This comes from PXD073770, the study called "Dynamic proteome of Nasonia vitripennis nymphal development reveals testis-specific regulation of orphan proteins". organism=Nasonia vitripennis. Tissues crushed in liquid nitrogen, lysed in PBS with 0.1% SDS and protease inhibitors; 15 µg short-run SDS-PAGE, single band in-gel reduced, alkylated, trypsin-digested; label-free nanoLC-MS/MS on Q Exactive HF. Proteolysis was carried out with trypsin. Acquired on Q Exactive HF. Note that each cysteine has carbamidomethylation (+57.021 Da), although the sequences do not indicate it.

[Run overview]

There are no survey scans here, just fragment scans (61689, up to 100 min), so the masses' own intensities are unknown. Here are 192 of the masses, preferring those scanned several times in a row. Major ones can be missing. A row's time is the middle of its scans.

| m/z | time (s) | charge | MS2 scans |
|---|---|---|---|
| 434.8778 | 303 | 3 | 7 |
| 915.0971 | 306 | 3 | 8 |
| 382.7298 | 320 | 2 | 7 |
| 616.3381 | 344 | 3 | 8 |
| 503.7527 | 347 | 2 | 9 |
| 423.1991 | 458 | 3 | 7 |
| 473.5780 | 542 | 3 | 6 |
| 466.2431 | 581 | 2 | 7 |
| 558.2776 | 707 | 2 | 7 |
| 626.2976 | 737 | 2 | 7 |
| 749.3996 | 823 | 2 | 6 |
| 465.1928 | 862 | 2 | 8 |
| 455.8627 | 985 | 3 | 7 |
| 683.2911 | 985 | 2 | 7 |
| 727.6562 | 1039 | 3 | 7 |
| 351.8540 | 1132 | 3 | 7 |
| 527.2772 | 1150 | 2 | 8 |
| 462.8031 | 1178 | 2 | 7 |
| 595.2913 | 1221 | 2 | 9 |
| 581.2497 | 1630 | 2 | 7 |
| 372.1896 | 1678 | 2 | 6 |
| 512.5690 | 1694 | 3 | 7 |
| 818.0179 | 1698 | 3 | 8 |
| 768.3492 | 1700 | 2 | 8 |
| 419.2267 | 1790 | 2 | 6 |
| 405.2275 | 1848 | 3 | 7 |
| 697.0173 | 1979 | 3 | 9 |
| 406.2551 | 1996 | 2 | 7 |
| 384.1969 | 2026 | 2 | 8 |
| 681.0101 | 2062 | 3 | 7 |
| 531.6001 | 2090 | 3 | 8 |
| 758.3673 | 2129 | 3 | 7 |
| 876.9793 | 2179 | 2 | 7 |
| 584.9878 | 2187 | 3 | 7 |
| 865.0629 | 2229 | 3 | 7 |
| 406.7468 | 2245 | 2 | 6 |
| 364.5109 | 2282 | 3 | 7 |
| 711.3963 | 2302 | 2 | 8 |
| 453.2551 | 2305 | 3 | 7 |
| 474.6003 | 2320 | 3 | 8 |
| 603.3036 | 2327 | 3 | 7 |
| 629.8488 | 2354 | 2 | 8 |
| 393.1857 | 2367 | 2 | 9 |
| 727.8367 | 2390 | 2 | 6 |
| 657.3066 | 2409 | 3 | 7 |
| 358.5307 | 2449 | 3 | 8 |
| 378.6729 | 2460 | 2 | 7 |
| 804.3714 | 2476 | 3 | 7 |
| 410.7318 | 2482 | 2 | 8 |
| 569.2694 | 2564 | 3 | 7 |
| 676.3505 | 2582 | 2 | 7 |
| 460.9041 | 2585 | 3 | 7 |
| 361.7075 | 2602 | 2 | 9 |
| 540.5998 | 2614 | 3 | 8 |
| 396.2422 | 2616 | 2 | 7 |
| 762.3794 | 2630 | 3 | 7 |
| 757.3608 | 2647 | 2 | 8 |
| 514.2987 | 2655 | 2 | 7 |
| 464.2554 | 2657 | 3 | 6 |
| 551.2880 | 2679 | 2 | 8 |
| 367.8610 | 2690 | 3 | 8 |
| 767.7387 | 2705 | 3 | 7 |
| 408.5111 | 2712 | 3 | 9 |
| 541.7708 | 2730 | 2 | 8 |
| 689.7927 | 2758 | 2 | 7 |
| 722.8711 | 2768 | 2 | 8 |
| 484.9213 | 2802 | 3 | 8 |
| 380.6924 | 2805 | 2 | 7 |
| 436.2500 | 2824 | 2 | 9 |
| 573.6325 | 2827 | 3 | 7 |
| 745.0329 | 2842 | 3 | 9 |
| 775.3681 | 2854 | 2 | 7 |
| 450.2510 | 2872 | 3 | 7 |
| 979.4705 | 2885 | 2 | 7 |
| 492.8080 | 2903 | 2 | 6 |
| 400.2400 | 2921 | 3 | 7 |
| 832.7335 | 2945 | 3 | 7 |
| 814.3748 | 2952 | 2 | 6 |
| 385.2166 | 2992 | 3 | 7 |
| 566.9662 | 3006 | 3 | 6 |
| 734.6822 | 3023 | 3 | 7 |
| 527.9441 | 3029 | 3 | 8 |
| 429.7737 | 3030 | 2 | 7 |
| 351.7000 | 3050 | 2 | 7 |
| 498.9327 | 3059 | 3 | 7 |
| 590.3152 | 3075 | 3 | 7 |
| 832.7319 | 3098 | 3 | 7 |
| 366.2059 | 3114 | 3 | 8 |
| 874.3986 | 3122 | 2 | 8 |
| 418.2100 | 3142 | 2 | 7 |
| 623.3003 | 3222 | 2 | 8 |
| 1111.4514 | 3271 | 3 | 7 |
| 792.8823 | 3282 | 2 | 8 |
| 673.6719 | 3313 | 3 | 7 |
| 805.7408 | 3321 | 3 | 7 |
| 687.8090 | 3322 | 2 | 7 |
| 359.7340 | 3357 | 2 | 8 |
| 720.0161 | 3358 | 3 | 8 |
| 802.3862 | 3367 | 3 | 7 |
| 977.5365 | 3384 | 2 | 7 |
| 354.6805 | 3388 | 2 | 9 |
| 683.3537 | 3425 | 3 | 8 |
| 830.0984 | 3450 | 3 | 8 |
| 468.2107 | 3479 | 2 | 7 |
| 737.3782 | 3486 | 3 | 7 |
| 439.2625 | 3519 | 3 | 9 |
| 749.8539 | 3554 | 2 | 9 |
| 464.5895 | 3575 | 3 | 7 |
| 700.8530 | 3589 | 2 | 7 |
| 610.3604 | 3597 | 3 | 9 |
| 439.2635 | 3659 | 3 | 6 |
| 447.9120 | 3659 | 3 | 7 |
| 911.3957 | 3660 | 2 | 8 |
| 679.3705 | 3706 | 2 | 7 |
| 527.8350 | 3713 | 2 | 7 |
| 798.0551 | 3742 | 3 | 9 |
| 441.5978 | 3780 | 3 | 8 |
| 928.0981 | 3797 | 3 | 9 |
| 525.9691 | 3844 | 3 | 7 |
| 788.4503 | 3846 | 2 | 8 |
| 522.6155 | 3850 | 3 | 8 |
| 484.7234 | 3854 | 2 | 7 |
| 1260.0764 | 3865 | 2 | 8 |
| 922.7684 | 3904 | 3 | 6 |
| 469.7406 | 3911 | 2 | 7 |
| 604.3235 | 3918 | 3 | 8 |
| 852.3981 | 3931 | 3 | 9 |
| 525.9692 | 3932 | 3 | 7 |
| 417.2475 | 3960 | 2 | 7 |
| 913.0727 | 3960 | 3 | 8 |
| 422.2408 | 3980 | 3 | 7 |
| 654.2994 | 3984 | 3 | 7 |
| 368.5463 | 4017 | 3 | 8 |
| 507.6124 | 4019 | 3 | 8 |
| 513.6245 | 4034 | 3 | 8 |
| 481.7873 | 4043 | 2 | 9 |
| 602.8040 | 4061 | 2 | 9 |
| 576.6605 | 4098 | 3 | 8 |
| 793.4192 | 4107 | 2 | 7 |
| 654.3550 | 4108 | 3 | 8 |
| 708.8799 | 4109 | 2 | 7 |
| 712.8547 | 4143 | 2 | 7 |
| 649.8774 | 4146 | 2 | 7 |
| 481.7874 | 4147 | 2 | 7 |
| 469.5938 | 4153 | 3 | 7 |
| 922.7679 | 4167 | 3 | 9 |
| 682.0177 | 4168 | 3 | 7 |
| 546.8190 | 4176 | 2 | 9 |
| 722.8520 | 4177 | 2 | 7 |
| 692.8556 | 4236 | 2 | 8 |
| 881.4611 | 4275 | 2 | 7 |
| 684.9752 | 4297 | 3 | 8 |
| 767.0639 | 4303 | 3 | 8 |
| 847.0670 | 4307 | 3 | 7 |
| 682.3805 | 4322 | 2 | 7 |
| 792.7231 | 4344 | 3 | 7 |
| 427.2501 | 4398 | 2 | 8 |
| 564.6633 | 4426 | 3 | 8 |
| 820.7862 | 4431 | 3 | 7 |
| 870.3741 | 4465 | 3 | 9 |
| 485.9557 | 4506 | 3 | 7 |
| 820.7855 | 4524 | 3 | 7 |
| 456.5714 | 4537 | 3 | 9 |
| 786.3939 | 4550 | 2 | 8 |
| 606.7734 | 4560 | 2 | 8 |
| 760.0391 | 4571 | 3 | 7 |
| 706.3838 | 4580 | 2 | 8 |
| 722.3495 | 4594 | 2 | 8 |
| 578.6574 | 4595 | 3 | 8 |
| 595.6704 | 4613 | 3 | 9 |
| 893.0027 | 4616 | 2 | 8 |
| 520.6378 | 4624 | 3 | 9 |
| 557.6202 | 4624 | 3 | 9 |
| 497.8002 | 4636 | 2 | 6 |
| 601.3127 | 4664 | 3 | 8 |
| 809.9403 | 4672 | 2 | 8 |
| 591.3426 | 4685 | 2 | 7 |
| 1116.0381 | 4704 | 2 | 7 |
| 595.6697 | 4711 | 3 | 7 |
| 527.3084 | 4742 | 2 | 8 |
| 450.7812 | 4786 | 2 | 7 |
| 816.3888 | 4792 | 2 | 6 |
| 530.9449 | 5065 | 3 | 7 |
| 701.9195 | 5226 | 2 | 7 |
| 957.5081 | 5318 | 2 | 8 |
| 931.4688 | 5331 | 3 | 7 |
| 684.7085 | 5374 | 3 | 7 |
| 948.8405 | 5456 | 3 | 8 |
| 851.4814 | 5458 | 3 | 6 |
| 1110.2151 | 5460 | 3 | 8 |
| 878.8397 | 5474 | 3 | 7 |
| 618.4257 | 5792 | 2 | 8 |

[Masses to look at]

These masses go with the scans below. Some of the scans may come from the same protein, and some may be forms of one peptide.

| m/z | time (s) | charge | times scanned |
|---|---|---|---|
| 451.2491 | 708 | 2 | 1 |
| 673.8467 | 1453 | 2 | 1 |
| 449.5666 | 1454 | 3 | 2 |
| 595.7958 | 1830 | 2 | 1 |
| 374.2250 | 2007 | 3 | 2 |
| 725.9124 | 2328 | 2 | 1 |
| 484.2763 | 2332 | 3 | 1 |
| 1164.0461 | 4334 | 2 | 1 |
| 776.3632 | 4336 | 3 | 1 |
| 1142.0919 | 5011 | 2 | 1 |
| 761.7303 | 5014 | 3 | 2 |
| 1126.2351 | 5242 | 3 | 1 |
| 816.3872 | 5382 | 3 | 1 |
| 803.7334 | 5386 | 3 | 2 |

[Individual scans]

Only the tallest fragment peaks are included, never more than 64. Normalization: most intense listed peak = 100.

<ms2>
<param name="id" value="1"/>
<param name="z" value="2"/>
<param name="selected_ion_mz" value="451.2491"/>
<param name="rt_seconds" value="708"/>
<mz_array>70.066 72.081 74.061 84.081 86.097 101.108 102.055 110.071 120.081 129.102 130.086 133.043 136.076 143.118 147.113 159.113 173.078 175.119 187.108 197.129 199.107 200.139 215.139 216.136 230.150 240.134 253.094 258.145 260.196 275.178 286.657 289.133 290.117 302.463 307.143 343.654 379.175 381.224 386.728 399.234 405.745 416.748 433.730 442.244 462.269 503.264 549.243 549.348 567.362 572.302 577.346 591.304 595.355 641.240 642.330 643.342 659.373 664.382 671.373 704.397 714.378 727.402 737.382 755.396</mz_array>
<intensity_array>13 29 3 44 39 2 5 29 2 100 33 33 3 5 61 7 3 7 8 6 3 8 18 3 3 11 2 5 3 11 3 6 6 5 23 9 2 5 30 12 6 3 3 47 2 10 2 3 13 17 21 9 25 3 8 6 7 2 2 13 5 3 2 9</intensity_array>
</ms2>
Ions assigned:
147.113 y1 +K
307.143 y2 +C
503.264 y4 +PV
386.728 y6++ +IR
399.234 b3 +EIR
595.355 b5 +PV
129.102 y1-H2O
130.086 y1-NH3
289.133 y2-H2O
290.117 y2-NH3
381.224 b3-H2O
240.134 b4-NH3++
577.346 b5-H2O
737.382 b6-H2O
102.055 a1
215.139 a2
567.362 a5
442.244 prec-H2O++
197.129 PV internal
70.066 imm. P
72.081 imm. V
84.081 imm. K-NH3
86.097 imm. L/I
101.108 imm. K
133.043 imm. C(cam)
Top candidate: EIRPVCK
Probability correct: 99%
Runners-up: none in contention

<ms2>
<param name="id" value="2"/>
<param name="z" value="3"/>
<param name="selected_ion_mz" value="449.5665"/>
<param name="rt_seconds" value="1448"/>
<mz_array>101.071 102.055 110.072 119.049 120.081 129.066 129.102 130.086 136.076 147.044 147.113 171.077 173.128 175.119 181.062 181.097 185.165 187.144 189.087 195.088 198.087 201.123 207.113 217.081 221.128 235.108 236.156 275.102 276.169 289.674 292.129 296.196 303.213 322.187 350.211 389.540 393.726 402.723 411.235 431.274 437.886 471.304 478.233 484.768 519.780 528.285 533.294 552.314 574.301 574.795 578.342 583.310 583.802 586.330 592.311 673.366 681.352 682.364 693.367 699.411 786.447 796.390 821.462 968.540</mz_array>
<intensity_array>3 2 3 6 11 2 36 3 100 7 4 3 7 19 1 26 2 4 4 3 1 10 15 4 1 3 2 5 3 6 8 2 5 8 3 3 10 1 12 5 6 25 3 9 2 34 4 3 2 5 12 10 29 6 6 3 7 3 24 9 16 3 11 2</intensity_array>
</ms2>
Ions assigned:
175.119 y1 +R
303.213 y2 +K
431.274 y3 +Q
578.342 y4 +F
289.674 y4++
693.367 y5 +D
821.462 y6 +K
411.235 y6++
484.768 y7++ +F
528.285 y8++ +S
592.311 y9++ +Q
292.129 b2 +YQ
402.723 y6-NH3++
583.310 y9-H2O++
583.802 y9-NH3++
275.102 b2-NH3
207.113 SF-CO internal
235.108 SF internal
276.169 FK internal
478.233 SFKD internal
101.071 imm. Q
120.081 imm. F
136.076 imm. Y
Top candidate: YQSFKDFQKR
Probability correct: 99%
Runners-up: none in contention

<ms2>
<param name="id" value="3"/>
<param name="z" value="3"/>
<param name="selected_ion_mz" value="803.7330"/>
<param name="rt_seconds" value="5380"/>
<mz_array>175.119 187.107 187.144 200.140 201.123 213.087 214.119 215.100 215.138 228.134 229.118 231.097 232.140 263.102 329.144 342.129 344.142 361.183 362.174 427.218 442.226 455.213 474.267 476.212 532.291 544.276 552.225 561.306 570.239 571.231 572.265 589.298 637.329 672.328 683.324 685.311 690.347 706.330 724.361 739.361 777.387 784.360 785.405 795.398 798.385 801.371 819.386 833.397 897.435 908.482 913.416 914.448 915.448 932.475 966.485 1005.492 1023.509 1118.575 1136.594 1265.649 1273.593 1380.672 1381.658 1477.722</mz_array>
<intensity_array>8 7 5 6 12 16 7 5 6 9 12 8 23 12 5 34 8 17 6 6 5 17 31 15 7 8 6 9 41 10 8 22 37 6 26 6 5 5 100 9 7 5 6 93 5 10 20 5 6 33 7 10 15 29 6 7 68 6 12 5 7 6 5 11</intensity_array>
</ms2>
Ions assigned:
175.119 y1 +R
232.140 y2 +G
361.183 y3 +E
474.267 y4 +I
637.329 y5 +Y
724.361 y6 +S
795.398 y7 +A
908.482 y8 +L
1023.509 y9 +D
1136.594 y10 +I
1380.672 y12 +DE
1477.722 y13 +P
739.361 y13++
263.102 b2 +FD
362.174 b3 +V
476.212 b4 +N
589.298 b5 +I
690.347 b6 +T
819.386 b7 +E
932.475 b8 +L
1273.593 b11 +PDE
777.387 y7-H2O
1005.492 y9-H2O
1118.575 y10-H2O
572.265 b5-NH3
672.328 b6-H2O
801.371 b7-H2O
915.448 b8-NH3
561.306 a5
187.107 DV-CO internal
187.144 IT-CO internal
200.140 NI-CO internal
201.123 ID-CO internal
213.087 PD internal
214.119 VN internal
215.100 DV internal
215.138 IT internal
228.134 NI internal
229.118 ID internal
231.097 TE internal
329.144 DVN internal
342.129 PDE internal
442.226 DVNI internal
455.213 ELPD internal
570.239 PDEID internal
683.324 PDEIDL internal
Top candidate: FDVNITELPDEIDLASYIEGR
Probability correct: 99%
Runners-up: none in contention

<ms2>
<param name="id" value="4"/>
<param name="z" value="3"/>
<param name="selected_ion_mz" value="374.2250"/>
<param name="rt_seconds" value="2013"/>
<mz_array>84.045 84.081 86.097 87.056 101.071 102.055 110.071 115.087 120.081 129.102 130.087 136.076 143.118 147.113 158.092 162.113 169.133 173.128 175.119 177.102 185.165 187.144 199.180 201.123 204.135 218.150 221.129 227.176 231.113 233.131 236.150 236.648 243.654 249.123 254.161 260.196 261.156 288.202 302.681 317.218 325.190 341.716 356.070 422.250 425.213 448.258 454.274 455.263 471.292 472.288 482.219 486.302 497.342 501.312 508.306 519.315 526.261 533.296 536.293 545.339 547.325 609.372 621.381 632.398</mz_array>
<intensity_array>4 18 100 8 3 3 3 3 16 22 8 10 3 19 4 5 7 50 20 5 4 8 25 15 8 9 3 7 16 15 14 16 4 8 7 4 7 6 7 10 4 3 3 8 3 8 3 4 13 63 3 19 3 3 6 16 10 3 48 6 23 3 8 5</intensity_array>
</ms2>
Ions assigned:
175.119 y1 +R
288.202 y2 +L
472.288 y4 +PS
236.648 y4++
254.161 b2 +RP
422.250 b4 +PA
536.293 b5 +N
325.190 b6++ +L
158.092 y1-NH3
454.274 y4-H2O
455.263 y4-NH3
236.150 b2-H2O
86.097 imm. L/I
87.056 imm. N
Top candidate: RPPANLPSLR
Probability correct: 99%
Runners-up: none in contention

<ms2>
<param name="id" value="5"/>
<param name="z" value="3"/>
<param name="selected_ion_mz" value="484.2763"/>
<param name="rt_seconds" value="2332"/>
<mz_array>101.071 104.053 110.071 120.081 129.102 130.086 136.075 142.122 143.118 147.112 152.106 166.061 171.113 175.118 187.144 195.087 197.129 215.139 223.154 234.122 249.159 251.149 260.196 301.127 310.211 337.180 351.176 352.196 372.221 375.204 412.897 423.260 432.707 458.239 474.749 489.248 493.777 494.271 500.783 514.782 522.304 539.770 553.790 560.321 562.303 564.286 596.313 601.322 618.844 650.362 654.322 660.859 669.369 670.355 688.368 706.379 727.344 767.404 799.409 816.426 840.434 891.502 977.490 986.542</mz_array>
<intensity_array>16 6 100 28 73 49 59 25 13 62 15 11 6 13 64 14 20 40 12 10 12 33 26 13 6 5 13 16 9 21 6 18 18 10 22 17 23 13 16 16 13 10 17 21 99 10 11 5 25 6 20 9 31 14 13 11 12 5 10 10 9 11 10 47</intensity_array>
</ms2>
Ions assigned:
147.112 y1 +K
260.196 y2 +L
423.260 y3 +Y
560.321 y4 +H
688.368 y5 +Q
816.426 y6 +Q
986.542 y8 +GL
493.777 y8++
562.303 y9++ +H
375.204 y9+++
618.844 y10++ +L
412.897 y10+++
669.369 y11++ +T
215.139 b2 +LT
522.304 b5 +LHG
891.502 b8 +LQQ
514.782 b9++ +H
596.313 b10++ +Y
129.102 y1-H2O
130.086 y1-NH3
799.409 y6-NH3
553.790 y9-NH3++
660.859 y11-NH3++
197.129 b2-H2O
310.211 b3-H2O
187.144 a2
143.118 GL-CO internal
171.113 GL internal
195.087 HG internal
223.154 LH-CO internal
251.149 LH internal
301.127 HY internal
352.196 TLH internal
101.071 imm. Q
110.071 imm. H
136.075 imm. Y
Top candidate: LTLHGLQQHYLK
Probability correct: 50%
Runners-up: LTLHGLQQHYIK (50%)
I/L variants: identical fragment masses.

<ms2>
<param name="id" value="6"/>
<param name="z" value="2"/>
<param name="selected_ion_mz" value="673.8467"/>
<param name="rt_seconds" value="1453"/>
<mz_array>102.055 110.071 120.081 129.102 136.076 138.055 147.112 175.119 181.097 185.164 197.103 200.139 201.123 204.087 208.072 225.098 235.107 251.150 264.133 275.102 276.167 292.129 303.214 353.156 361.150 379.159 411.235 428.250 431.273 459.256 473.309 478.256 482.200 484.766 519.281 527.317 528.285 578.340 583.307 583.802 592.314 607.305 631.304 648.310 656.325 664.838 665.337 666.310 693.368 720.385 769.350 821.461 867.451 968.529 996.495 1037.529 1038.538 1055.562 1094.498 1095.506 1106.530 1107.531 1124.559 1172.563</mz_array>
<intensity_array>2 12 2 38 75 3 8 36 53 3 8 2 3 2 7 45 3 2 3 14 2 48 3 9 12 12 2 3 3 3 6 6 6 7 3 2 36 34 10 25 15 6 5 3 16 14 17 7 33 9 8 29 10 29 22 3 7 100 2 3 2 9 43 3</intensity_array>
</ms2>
Same neutral mass as scan 2, in a different charge state and at about the same time. Recurring here: scan 2's y3, y4, y5, y6, y6++, y7++, y8++ and y9++.
Ions assigned:
175.119 y1 +R
303.214 y2 +K
431.273 y3 +Q
578.340 y4 +F
693.368 y5 +D
821.461 y6 +K
411.235 y6++
968.529 y7 +F
484.766 y7++
1055.562 y8 +S
528.285 y8++
592.314 y9++ +Q
292.129 b2 +YQ
379.159 b3 +S
769.350 b6 +FKD
1172.563 b9 +FQK
1038.538 y8-NH3
519.281 y8-H2O++
583.307 y9-H2O++
583.802 y9-NH3++
275.102 b2-NH3
361.150 b3-H2O
264.133 a2
664.838 prec-H2O++
665.337 prec-NH3++
235.107 SF internal
120.081 imm. F
136.076 imm. Y
Top candidate: YQSFKDFQKR
Probability correct: 99%
Runners-up: none in contention
Likely also present: SHQEFIETTTR (2+, m/z 674.83): b2 225.098, y2 276.167, b3 353.156, b4 482.200, y5 607.305, y6 720.385, y7 867.451, y8 996.495, y9 1124.559

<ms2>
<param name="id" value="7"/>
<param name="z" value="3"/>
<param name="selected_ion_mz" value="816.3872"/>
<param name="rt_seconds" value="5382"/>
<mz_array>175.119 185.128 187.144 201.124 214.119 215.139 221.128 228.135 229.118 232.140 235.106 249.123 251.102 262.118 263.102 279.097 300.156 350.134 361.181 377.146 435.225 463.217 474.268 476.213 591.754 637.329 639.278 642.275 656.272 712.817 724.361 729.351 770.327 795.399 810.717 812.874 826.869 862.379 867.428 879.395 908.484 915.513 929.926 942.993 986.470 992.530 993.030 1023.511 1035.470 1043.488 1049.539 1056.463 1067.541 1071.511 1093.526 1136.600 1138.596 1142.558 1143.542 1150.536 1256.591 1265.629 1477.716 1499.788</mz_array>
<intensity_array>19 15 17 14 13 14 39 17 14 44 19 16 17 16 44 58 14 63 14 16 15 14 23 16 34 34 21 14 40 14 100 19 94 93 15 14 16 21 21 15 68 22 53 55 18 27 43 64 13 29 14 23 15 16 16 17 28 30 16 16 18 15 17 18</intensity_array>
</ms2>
Compared with scan 3, the neutral mass is about 37.96 Da heavier. Recurring here: scan 3's y4, y5, y6, y7, y8, y9, y10 and y13.
Ions assigned:
175.119 y1 +R
232.140 y2 +G
361.181 y3 +E
474.268 y4 +I
637.329 y5 +Y
724.361 y6 +S
795.399 y7 +A
908.484 y8 +L
1023.511 y9 +D
1136.600 y10 +I
1265.629 y11 +E
1477.716 y13 +PD
879.395 y15++ +E(+37.96)L
929.926 y16++ +T
986.470 y17++ +I
1043.488 y18++ +N
1150.536 y20++ +DV
263.102 b2 +FD
476.213 b4 +VN
235.106 a2
185.128 LA internal
187.144 IT-CO internal
201.124 ID-CO internal
214.119 VN internal
215.139 IT internal
228.135 NI internal
229.118 ID internal
251.102 SY internal
300.156 DLA internal
435.225 LASY internal
463.217 YIEG internal
Top candidate: FDVNITELPDEIDLASYIEGR, carrying a potassium ion in place of a proton (+37.956 Da) at an undetermined site
Probability correct: 90%
Runners-up: none in contention

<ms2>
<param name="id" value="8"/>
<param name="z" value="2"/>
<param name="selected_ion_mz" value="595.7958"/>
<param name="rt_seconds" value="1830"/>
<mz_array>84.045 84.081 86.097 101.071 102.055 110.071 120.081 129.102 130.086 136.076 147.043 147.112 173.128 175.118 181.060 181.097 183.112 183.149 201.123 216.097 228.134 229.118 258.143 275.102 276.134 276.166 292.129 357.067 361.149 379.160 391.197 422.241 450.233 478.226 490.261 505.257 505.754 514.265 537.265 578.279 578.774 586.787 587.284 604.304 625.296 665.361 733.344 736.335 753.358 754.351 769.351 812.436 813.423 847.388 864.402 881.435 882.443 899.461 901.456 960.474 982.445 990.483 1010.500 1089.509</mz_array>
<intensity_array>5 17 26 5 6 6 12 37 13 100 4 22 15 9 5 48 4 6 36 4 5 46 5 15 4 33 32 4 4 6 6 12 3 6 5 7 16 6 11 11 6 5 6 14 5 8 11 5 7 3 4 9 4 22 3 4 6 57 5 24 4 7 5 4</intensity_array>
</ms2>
Compared with scan 2, the neutral mass is about 156.10 Da lighter. The peaks in common include scan 2's b2. Moved by the same mass, divided by the ion's charge: scan 2's y2 to 147.112 (y1 here), y4 to 422.241 (y3 here), y5 to 537.265 (y4 here), y6 to 665.361 (y5 here), y8++ to 450.233 (y7++ here).
Ions assigned:
147.112 y1 +K
422.241 y3 +FQ
537.265 y4 +D
665.361 y5 +K
812.436 y6 +F
899.461 y7 +S
450.233 y7++
514.265 y8++ +Q
292.129 b2 +YQ
379.160 b3 +S
769.351 b6 +FKD
129.102 y1-H2O
130.086 y1-NH3
258.143 y2-NH3
882.443 y7-NH3
1010.500 y8-NH3
505.257 y8-H2O++
505.754 y8-NH3++
275.102 b2-NH3
361.149 b3-H2O
586.787 prec-H2O++
587.284 prec-NH3++
216.097 QS internal
276.134 FQ internal
391.197 FKD internal
478.226 SFKD internal
84.045 imm. Q-NH3
84.081 imm. K-NH3
101.071 imm. Q
120.081 imm. F
136.076 imm. Y
Top candidate: YQSFKDFQK
Probability correct: 99%
Runners-up: none in contention

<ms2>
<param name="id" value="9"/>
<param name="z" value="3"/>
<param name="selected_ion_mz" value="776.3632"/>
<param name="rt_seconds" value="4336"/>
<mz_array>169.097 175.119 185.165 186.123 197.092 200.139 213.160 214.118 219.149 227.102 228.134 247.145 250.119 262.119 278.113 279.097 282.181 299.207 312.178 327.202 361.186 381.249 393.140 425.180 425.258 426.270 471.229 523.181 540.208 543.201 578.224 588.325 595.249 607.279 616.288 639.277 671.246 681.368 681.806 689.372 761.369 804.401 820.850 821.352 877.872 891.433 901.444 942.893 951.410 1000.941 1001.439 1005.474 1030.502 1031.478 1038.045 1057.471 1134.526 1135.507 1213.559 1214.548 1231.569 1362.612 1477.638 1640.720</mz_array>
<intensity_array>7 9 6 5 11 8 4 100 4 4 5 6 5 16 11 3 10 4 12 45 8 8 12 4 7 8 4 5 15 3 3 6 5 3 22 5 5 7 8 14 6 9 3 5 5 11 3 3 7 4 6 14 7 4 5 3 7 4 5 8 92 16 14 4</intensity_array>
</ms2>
Ions assigned:
175.119 y1 +R
312.178 y2 +H
425.258 y3 +L
588.325 y4 +Y
689.372 y5 +T
804.401 y6 +D
891.433 y7 +S
1005.474 y8 +N
1134.526 y9 +E
1231.569 y10 +P
616.288 y10++
1362.612 y11 +M
681.806 y11++
1477.638 y12 +D
820.850 y13++ +Y
877.872 y14++ +N
951.410 y15++ +F
1000.941 y16++ +V
214.118 b2 +VN
327.202 b3 +I
426.270 b4 +V
1213.559 y10-H2O
1214.548 y10-NH3
607.279 y10-H2O++
942.893 y15-NH3++
197.092 b2-NH3
186.123 a2
299.207 a3
185.165 IV-CO internal
200.139 NI-CO internal
213.160 IV internal
219.149 VF-CO internal
227.102 PE internal
228.134 NI internal
247.145 VF internal
250.119 NY-CO internal
262.119 FN internal
278.113 NY internal
279.097 YD internal
361.186 VFN internal
393.140 NYD internal
425.180 FNY internal
540.208 FNYD internal
543.201 PENSD internal
821.352 y13++ iso1
1001.439 y16++ iso1
Top candidate: VNIVFNYDMPENSDTYLHR
Probability correct: 99%
Runners-up: none in contention

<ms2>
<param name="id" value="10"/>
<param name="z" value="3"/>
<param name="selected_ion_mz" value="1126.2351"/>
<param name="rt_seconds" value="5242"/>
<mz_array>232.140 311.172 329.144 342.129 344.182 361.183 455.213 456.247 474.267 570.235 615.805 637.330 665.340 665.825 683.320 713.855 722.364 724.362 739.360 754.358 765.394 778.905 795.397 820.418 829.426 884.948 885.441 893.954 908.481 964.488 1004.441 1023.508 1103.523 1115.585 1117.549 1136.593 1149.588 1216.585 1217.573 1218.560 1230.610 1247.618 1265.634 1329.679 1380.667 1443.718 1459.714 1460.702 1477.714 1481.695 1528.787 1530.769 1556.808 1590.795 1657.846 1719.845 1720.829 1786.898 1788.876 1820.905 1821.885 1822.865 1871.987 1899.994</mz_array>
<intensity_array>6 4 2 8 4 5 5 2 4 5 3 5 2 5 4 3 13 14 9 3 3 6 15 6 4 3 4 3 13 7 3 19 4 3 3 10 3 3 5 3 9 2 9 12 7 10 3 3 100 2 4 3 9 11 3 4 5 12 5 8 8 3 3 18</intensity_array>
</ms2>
Relative to scan 3, the neutral mass is about 967.51 Da heavier. Recurring here: that scan's y6, y7, y8, y9, y10, y12, y13 and y13++. Shifted by that mass: scan 3's b2 to 1230.610 (b10 here), b3 to 1329.679 (b11 here), b4 to 1443.718 (b12 here), b5 to 1556.808 (b13 here), b6 to 1657.846 (b14 here).
Ions assigned:
232.140 y2 +GR
361.183 y3 +E
474.267 y4 +I
637.330 y5 +Y
724.362 y6 +S
795.397 y7 +A
908.481 y8 +L
1023.508 y9 +D
1136.593 y10 +I
1265.634 y11 +E
1380.667 y12 +D
1477.714 y13 +P
739.360 y13++
1590.795 y14 +L
1719.845 y15 +E
1820.905 y16 +T
456.247 b4
1115.585 b9
1230.610 b10 +D
615.805 b10++
1329.679 b11 +V
665.340 b11++
1443.718 b12 +N
722.364 b12++
1556.808 b13 +I
778.905 b13++
1657.846 b14 +T
829.426 b14++
1786.898 b15 +E
893.954 b15++
1899.994 b16 +L
1247.618 y11-H2O
1459.714 y13-H2O
1460.702 y13-NH3
713.855 b12-NH3++
820.418 b14-H2O++
884.948 b15-H2O++
885.441 b15-NH3++
1871.987 a16
329.144 NDV internal
342.129 PDE internal
344.182 ITE internal
455.213 ELPD internal
683.320 PDEIDL internal
Top candidate: ILNDVQERFDVNITELPDEIDLASYIEGR
Probability correct: 99%
Runners-up: none in contention

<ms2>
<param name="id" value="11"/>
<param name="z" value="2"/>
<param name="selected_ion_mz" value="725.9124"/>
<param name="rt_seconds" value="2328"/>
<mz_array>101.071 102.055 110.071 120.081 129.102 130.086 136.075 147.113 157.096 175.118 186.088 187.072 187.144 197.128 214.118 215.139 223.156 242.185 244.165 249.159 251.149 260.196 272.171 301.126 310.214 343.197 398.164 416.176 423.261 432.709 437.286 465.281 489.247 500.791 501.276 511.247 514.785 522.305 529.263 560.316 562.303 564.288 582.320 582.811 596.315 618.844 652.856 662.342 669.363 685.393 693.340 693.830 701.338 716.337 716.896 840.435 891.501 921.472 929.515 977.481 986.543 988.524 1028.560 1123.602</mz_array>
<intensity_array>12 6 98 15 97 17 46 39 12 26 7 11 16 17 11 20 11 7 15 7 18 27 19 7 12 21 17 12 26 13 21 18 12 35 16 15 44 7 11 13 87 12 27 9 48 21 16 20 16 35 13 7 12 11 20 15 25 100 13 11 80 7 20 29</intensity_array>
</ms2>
Ions assigned:
147.113 y1 +K
260.196 y2 +L
423.261 y3 +Y
560.316 y4 +H
929.515 y7 +LQQ
986.543 y8 +G
1123.602 y9 +H
562.303 y9++
618.844 y10++ +L
669.363 y11++ +T
215.139 b2 +LT
465.281 b4 +LH
522.305 b5 +G
891.501 b8 +LQQ
1028.560 b9 +H
514.785 b9++
596.315 b10++ +Y
652.856 b11++ +L
129.102 y1-H2O
130.086 y1-NH3
242.185 y2-H2O
197.128 b2-H2O
310.214 b3-H2O
187.144 a2
437.286 a4
223.156 LH-CO internal
251.149 LH internal
301.126 HY internal
101.071 imm. Q
110.071 imm. H
136.075 imm. Y
Top candidate: LTLHGLQQHYLK
Probability correct: 50%
Runners-up: LTLHGLQQHYIK (50%)
I/L variants: identical fragment masses.

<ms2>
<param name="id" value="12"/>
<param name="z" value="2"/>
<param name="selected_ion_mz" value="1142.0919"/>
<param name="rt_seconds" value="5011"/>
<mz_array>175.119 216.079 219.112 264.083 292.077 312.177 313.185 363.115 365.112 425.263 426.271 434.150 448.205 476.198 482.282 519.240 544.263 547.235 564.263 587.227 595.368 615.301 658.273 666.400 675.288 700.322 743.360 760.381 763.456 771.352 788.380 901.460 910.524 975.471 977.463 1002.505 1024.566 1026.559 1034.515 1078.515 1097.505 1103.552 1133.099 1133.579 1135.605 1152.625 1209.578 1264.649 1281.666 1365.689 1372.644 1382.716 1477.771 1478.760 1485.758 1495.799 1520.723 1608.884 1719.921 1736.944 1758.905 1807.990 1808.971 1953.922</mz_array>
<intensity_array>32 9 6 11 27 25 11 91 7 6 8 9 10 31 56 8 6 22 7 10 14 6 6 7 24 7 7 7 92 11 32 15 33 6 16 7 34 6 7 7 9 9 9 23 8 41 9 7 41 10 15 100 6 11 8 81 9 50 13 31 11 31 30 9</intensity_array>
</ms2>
Ions assigned:
175.119 y1 +R
312.177 y2 +H
425.263 y3 +I
482.282 y4 +G
595.368 y5 +I
666.400 y6 +A
763.456 y7 +P
910.524 y8 +F
1024.566 y9 +N
1152.625 y10 +Q
1281.666 y11 +E
1382.716 y12 +T
1495.799 y13 +L
1608.884 y14 +L
1736.944 y15 +Q
1807.990 y16 +A
292.077 b2 +CM
363.115 b3 +A
476.198 b4 +L
547.235 b5 +A
675.288 b6 +Q
788.380 b7 +L
901.460 b8 +L
1002.505 b9 +T
1520.723 b13
1135.605 y10-NH3
1264.649 y11-NH3
1365.689 y12-NH3
1478.760 y13-NH3
1719.921 y15-NH3
658.273 b6-NH3
771.352 b7-NH3
264.083 a2
448.205 a4
519.240 a5
760.381 a7
1133.579 prec-NH3++
313.185 LAQ internal
426.271 LAQL internal
Top candidate: CMALAQLLTEQNFPAIGIHR
Probability correct: 99%
Runners-up: none in contention

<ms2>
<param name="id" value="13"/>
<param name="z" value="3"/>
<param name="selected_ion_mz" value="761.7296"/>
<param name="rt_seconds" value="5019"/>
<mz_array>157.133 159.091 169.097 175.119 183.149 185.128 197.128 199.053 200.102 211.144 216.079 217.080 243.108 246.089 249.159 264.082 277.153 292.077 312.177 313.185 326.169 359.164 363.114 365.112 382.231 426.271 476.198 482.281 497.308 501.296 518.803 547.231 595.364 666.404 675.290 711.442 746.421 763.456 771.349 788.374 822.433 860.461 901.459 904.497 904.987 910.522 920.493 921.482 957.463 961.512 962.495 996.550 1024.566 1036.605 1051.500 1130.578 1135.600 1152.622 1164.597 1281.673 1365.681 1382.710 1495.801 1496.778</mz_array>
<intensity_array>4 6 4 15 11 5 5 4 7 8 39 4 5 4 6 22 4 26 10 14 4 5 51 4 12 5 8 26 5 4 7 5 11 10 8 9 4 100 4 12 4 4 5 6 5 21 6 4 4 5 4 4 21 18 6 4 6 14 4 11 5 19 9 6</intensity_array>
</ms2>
Same neutral mass as scan 12, at another charge and at about the same time. Shared peaks include that scan's y6, y7, y8, y9, y10, y11, y12 and y13.
Ions assigned:
175.119 y1 +R
312.177 y2 +H
482.281 y4 +GI
595.364 y5 +I
666.404 y6 +A
763.456 y7 +P
382.231 y7++
910.522 y8 +F
1024.566 y9 +N
1152.622 y10 +Q
1281.673 y11 +E
1382.710 y12 +T
1495.801 y13 +L
904.497 y16++ +AQL
996.550 y18++ +AL
292.077 b2 +CM
363.114 b3 +A
476.198 b4 +L
547.231 b5 +A
675.290 b6 +Q
788.374 b7 +L
901.459 b8 +L
746.421 y7-NH3
1135.600 y10-NH3
1365.681 y12-NH3
860.461 y15-NH3++
771.349 b7-NH3
264.082 a2
157.133 AL-CO internal
169.097 PA internal
185.128 AL internal
200.102 AQ internal
243.108 QN internal
313.185 LAQ internal
426.271 LAQL internal
Top candidate: CMALAQLLTEQNFPAIGIHR
Probability correct: 99%
Runners-up: none in contention

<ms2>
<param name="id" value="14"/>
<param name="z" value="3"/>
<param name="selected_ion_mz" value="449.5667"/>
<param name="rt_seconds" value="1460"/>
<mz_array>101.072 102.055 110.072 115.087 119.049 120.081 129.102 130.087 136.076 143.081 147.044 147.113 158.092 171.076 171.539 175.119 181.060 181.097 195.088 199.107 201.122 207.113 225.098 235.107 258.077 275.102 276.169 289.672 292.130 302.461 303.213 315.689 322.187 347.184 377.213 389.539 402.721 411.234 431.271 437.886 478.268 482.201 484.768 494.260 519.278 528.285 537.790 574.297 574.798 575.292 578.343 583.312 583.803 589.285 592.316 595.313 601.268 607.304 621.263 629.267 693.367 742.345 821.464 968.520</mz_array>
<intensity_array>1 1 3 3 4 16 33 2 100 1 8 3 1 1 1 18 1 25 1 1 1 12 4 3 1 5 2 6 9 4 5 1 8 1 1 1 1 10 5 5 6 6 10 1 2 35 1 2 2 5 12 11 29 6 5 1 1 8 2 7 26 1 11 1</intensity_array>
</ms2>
The same neutral mass as scan 6, at another charge and at about the same time. The peaks in common include scan 6's y4, y5, y6, y6++, y7, y7++, y8++ and y9++.
Ions assigned:
175.119 y1 +R
303.213 y2 +K
431.271 y3 +Q
578.343 y4 +F
289.672 y4++
693.367 y5 +D
347.184 y5++
821.464 y6 +K
411.234 y6++
968.520 y7 +F
484.768 y7++
528.285 y8++ +S
592.316 y9++ +Q
292.130 b2 +YQ
158.092 y1-NH3
402.721 y6-NH3++
519.278 y8-H2O++
583.312 y9-H2O++
583.803 y9-NH3++
275.102 b2-NH3
207.113 SF-CO internal
235.107 SF internal
276.169 FK internal
101.072 imm. Q
120.081 imm. F
136.076 imm. Y
Top candidate: YQSFKDFQKR
Probability correct: 99%
Runners-up: none in contention

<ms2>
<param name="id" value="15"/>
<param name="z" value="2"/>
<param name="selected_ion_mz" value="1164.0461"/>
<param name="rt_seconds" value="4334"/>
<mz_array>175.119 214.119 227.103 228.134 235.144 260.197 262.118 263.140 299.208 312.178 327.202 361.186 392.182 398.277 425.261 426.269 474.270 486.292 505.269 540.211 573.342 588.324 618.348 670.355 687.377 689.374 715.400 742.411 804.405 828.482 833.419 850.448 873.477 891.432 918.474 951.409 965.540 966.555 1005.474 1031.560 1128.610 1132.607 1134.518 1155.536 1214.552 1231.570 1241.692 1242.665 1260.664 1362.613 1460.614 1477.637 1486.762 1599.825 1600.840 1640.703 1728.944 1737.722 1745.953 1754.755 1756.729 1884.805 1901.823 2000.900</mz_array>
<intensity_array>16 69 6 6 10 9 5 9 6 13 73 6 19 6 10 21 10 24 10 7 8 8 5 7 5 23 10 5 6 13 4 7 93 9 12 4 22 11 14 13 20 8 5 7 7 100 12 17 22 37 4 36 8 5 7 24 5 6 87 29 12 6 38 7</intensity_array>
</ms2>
The same neutral mass as scan 9, in a different charge state and at about the same time. The peaks in common include that scan's y6, y7, y8, y9, y10, y11, y12 and y15++.
Ions assigned:
175.119 y1 +R
312.178 y2 +H
425.261 y3 +L
588.324 y4 +Y
689.374 y5 +T
804.405 y6 +D
891.432 y7 +S
1005.474 y8 +N
1134.518 y9 +E
1231.570 y10 +P
1362.613 y11 +M
1477.637 y12 +D
1640.703 y13 +Y
1754.755 y14 +N
1901.823 y15 +F
951.409 y15++
214.119 b2 +VN
327.202 b3 +I
426.269 b4 +V
573.342 b5 +F
687.377 b6 +N
850.448 b7 +Y
1214.552 y10-NH3
1460.614 y12-NH3
1737.722 y14-NH3
670.355 b6-NH3
833.419 b7-NH3
1884.805 b16-H2O
299.208 a3
398.277 a4
1155.536 prec-NH3++
227.103 PE internal
228.134 NI internal
262.118 FN internal
361.186 VFN internal
474.270 NIVF internal
540.211 FNYD internal
Top candidate: VNIVFNYDMPENSDTYLHR
Probability correct: 99%
Runners-up: none in contention

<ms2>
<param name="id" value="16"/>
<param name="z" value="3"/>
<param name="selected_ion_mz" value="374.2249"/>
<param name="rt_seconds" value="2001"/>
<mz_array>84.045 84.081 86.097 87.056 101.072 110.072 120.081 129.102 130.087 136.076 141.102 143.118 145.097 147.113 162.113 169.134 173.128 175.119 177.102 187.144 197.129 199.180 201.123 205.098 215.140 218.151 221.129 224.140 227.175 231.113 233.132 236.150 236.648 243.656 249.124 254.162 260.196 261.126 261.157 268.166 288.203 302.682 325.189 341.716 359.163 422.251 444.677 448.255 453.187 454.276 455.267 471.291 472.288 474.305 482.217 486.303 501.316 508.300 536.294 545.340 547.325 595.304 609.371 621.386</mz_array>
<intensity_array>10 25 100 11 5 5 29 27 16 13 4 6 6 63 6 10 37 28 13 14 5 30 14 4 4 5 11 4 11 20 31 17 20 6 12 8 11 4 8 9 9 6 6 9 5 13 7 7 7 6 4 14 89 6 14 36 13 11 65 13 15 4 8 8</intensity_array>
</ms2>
The same precursor as scan 4 and at about the same time. The peaks in common include scan 4's b2, b4, b5, b6++, y1, y2, y4 and y4++.
Ions assigned:
175.119 y1 +R
288.203 y2 +L
472.288 y4 +PS
236.648 y4++
254.162 b2 +RP
422.251 b4 +PA
536.294 b5 +N
325.189 b6++ +L
454.276 y4-H2O
236.150 b2-H2O
508.300 a5
86.097 imm. L/I
87.056 imm. N
Top candidate: RPPANLPSLR
Probability correct: 99%
Runners-up: none in contention

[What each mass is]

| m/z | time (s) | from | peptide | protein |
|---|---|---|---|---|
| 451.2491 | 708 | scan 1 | EIRPVCK | RNA helicase (A0A7M7QR09) |
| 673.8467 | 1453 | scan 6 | YQSFKDFQKR | RNA helicase (A0A7M7QR09) |
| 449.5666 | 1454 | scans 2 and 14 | YQSFKDFQKR | RNA helicase (A0A7M7QR09) |
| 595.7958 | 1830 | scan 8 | YQSFKDFQK | RNA helicase (A0A7M7QR09) |
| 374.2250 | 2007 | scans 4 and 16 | RPPANLPSLR | BAT2 N-terminal domain-containing protein (A0A7M7IQ60) |
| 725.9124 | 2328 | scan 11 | LTLHGLQQHYLK (I or L uncertain) | RNA helicase (A0A7M7QR09) |
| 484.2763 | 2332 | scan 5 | LTLHGLQQHYLK (I or L uncertain) | RNA helicase (A0A7M7QR09) |
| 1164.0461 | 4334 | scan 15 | VNIVFNYDMPENSDTYLHR | RNA helicase (A0A7M7QR09) |
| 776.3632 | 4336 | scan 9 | VNIVFNYDMPENSDTYLHR | RNA helicase (A0A7M7QR09) |
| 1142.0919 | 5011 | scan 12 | CMALAQLLTEQNFPAIGIHR | RNA helicase (A0A7M7QR09) |
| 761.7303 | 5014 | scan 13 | CMALAQLLTEQNFPAIGIHR | RNA helicase (A0A7M7QR09) |
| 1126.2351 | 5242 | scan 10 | ILNDVQERFDVNITELPDEIDLASYIEGR | RNA helicase (A0A7M7QR09) |
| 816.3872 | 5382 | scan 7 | FDVNITELPDEIDLASYIEGR + a potassium ion in place of a proton (+37.956 Da) (site open) | RNA helicase (A0A7M7QR09) |
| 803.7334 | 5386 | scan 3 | FDVNITELPDEIDLASYIEGR | RNA helicase (A0A7M7QR09) |

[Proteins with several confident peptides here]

- Scans 1, 2, 3, 5, 6, 7, 8, 9, 10, 11, 12, 13, 14 and 15: 8 peptides of RNA helicase (100113749, A0A7M7QR09). These scans cover residues 232-238, 255-266, 298-317, 328-337, 354-372 and 397-425 of its 425 residues.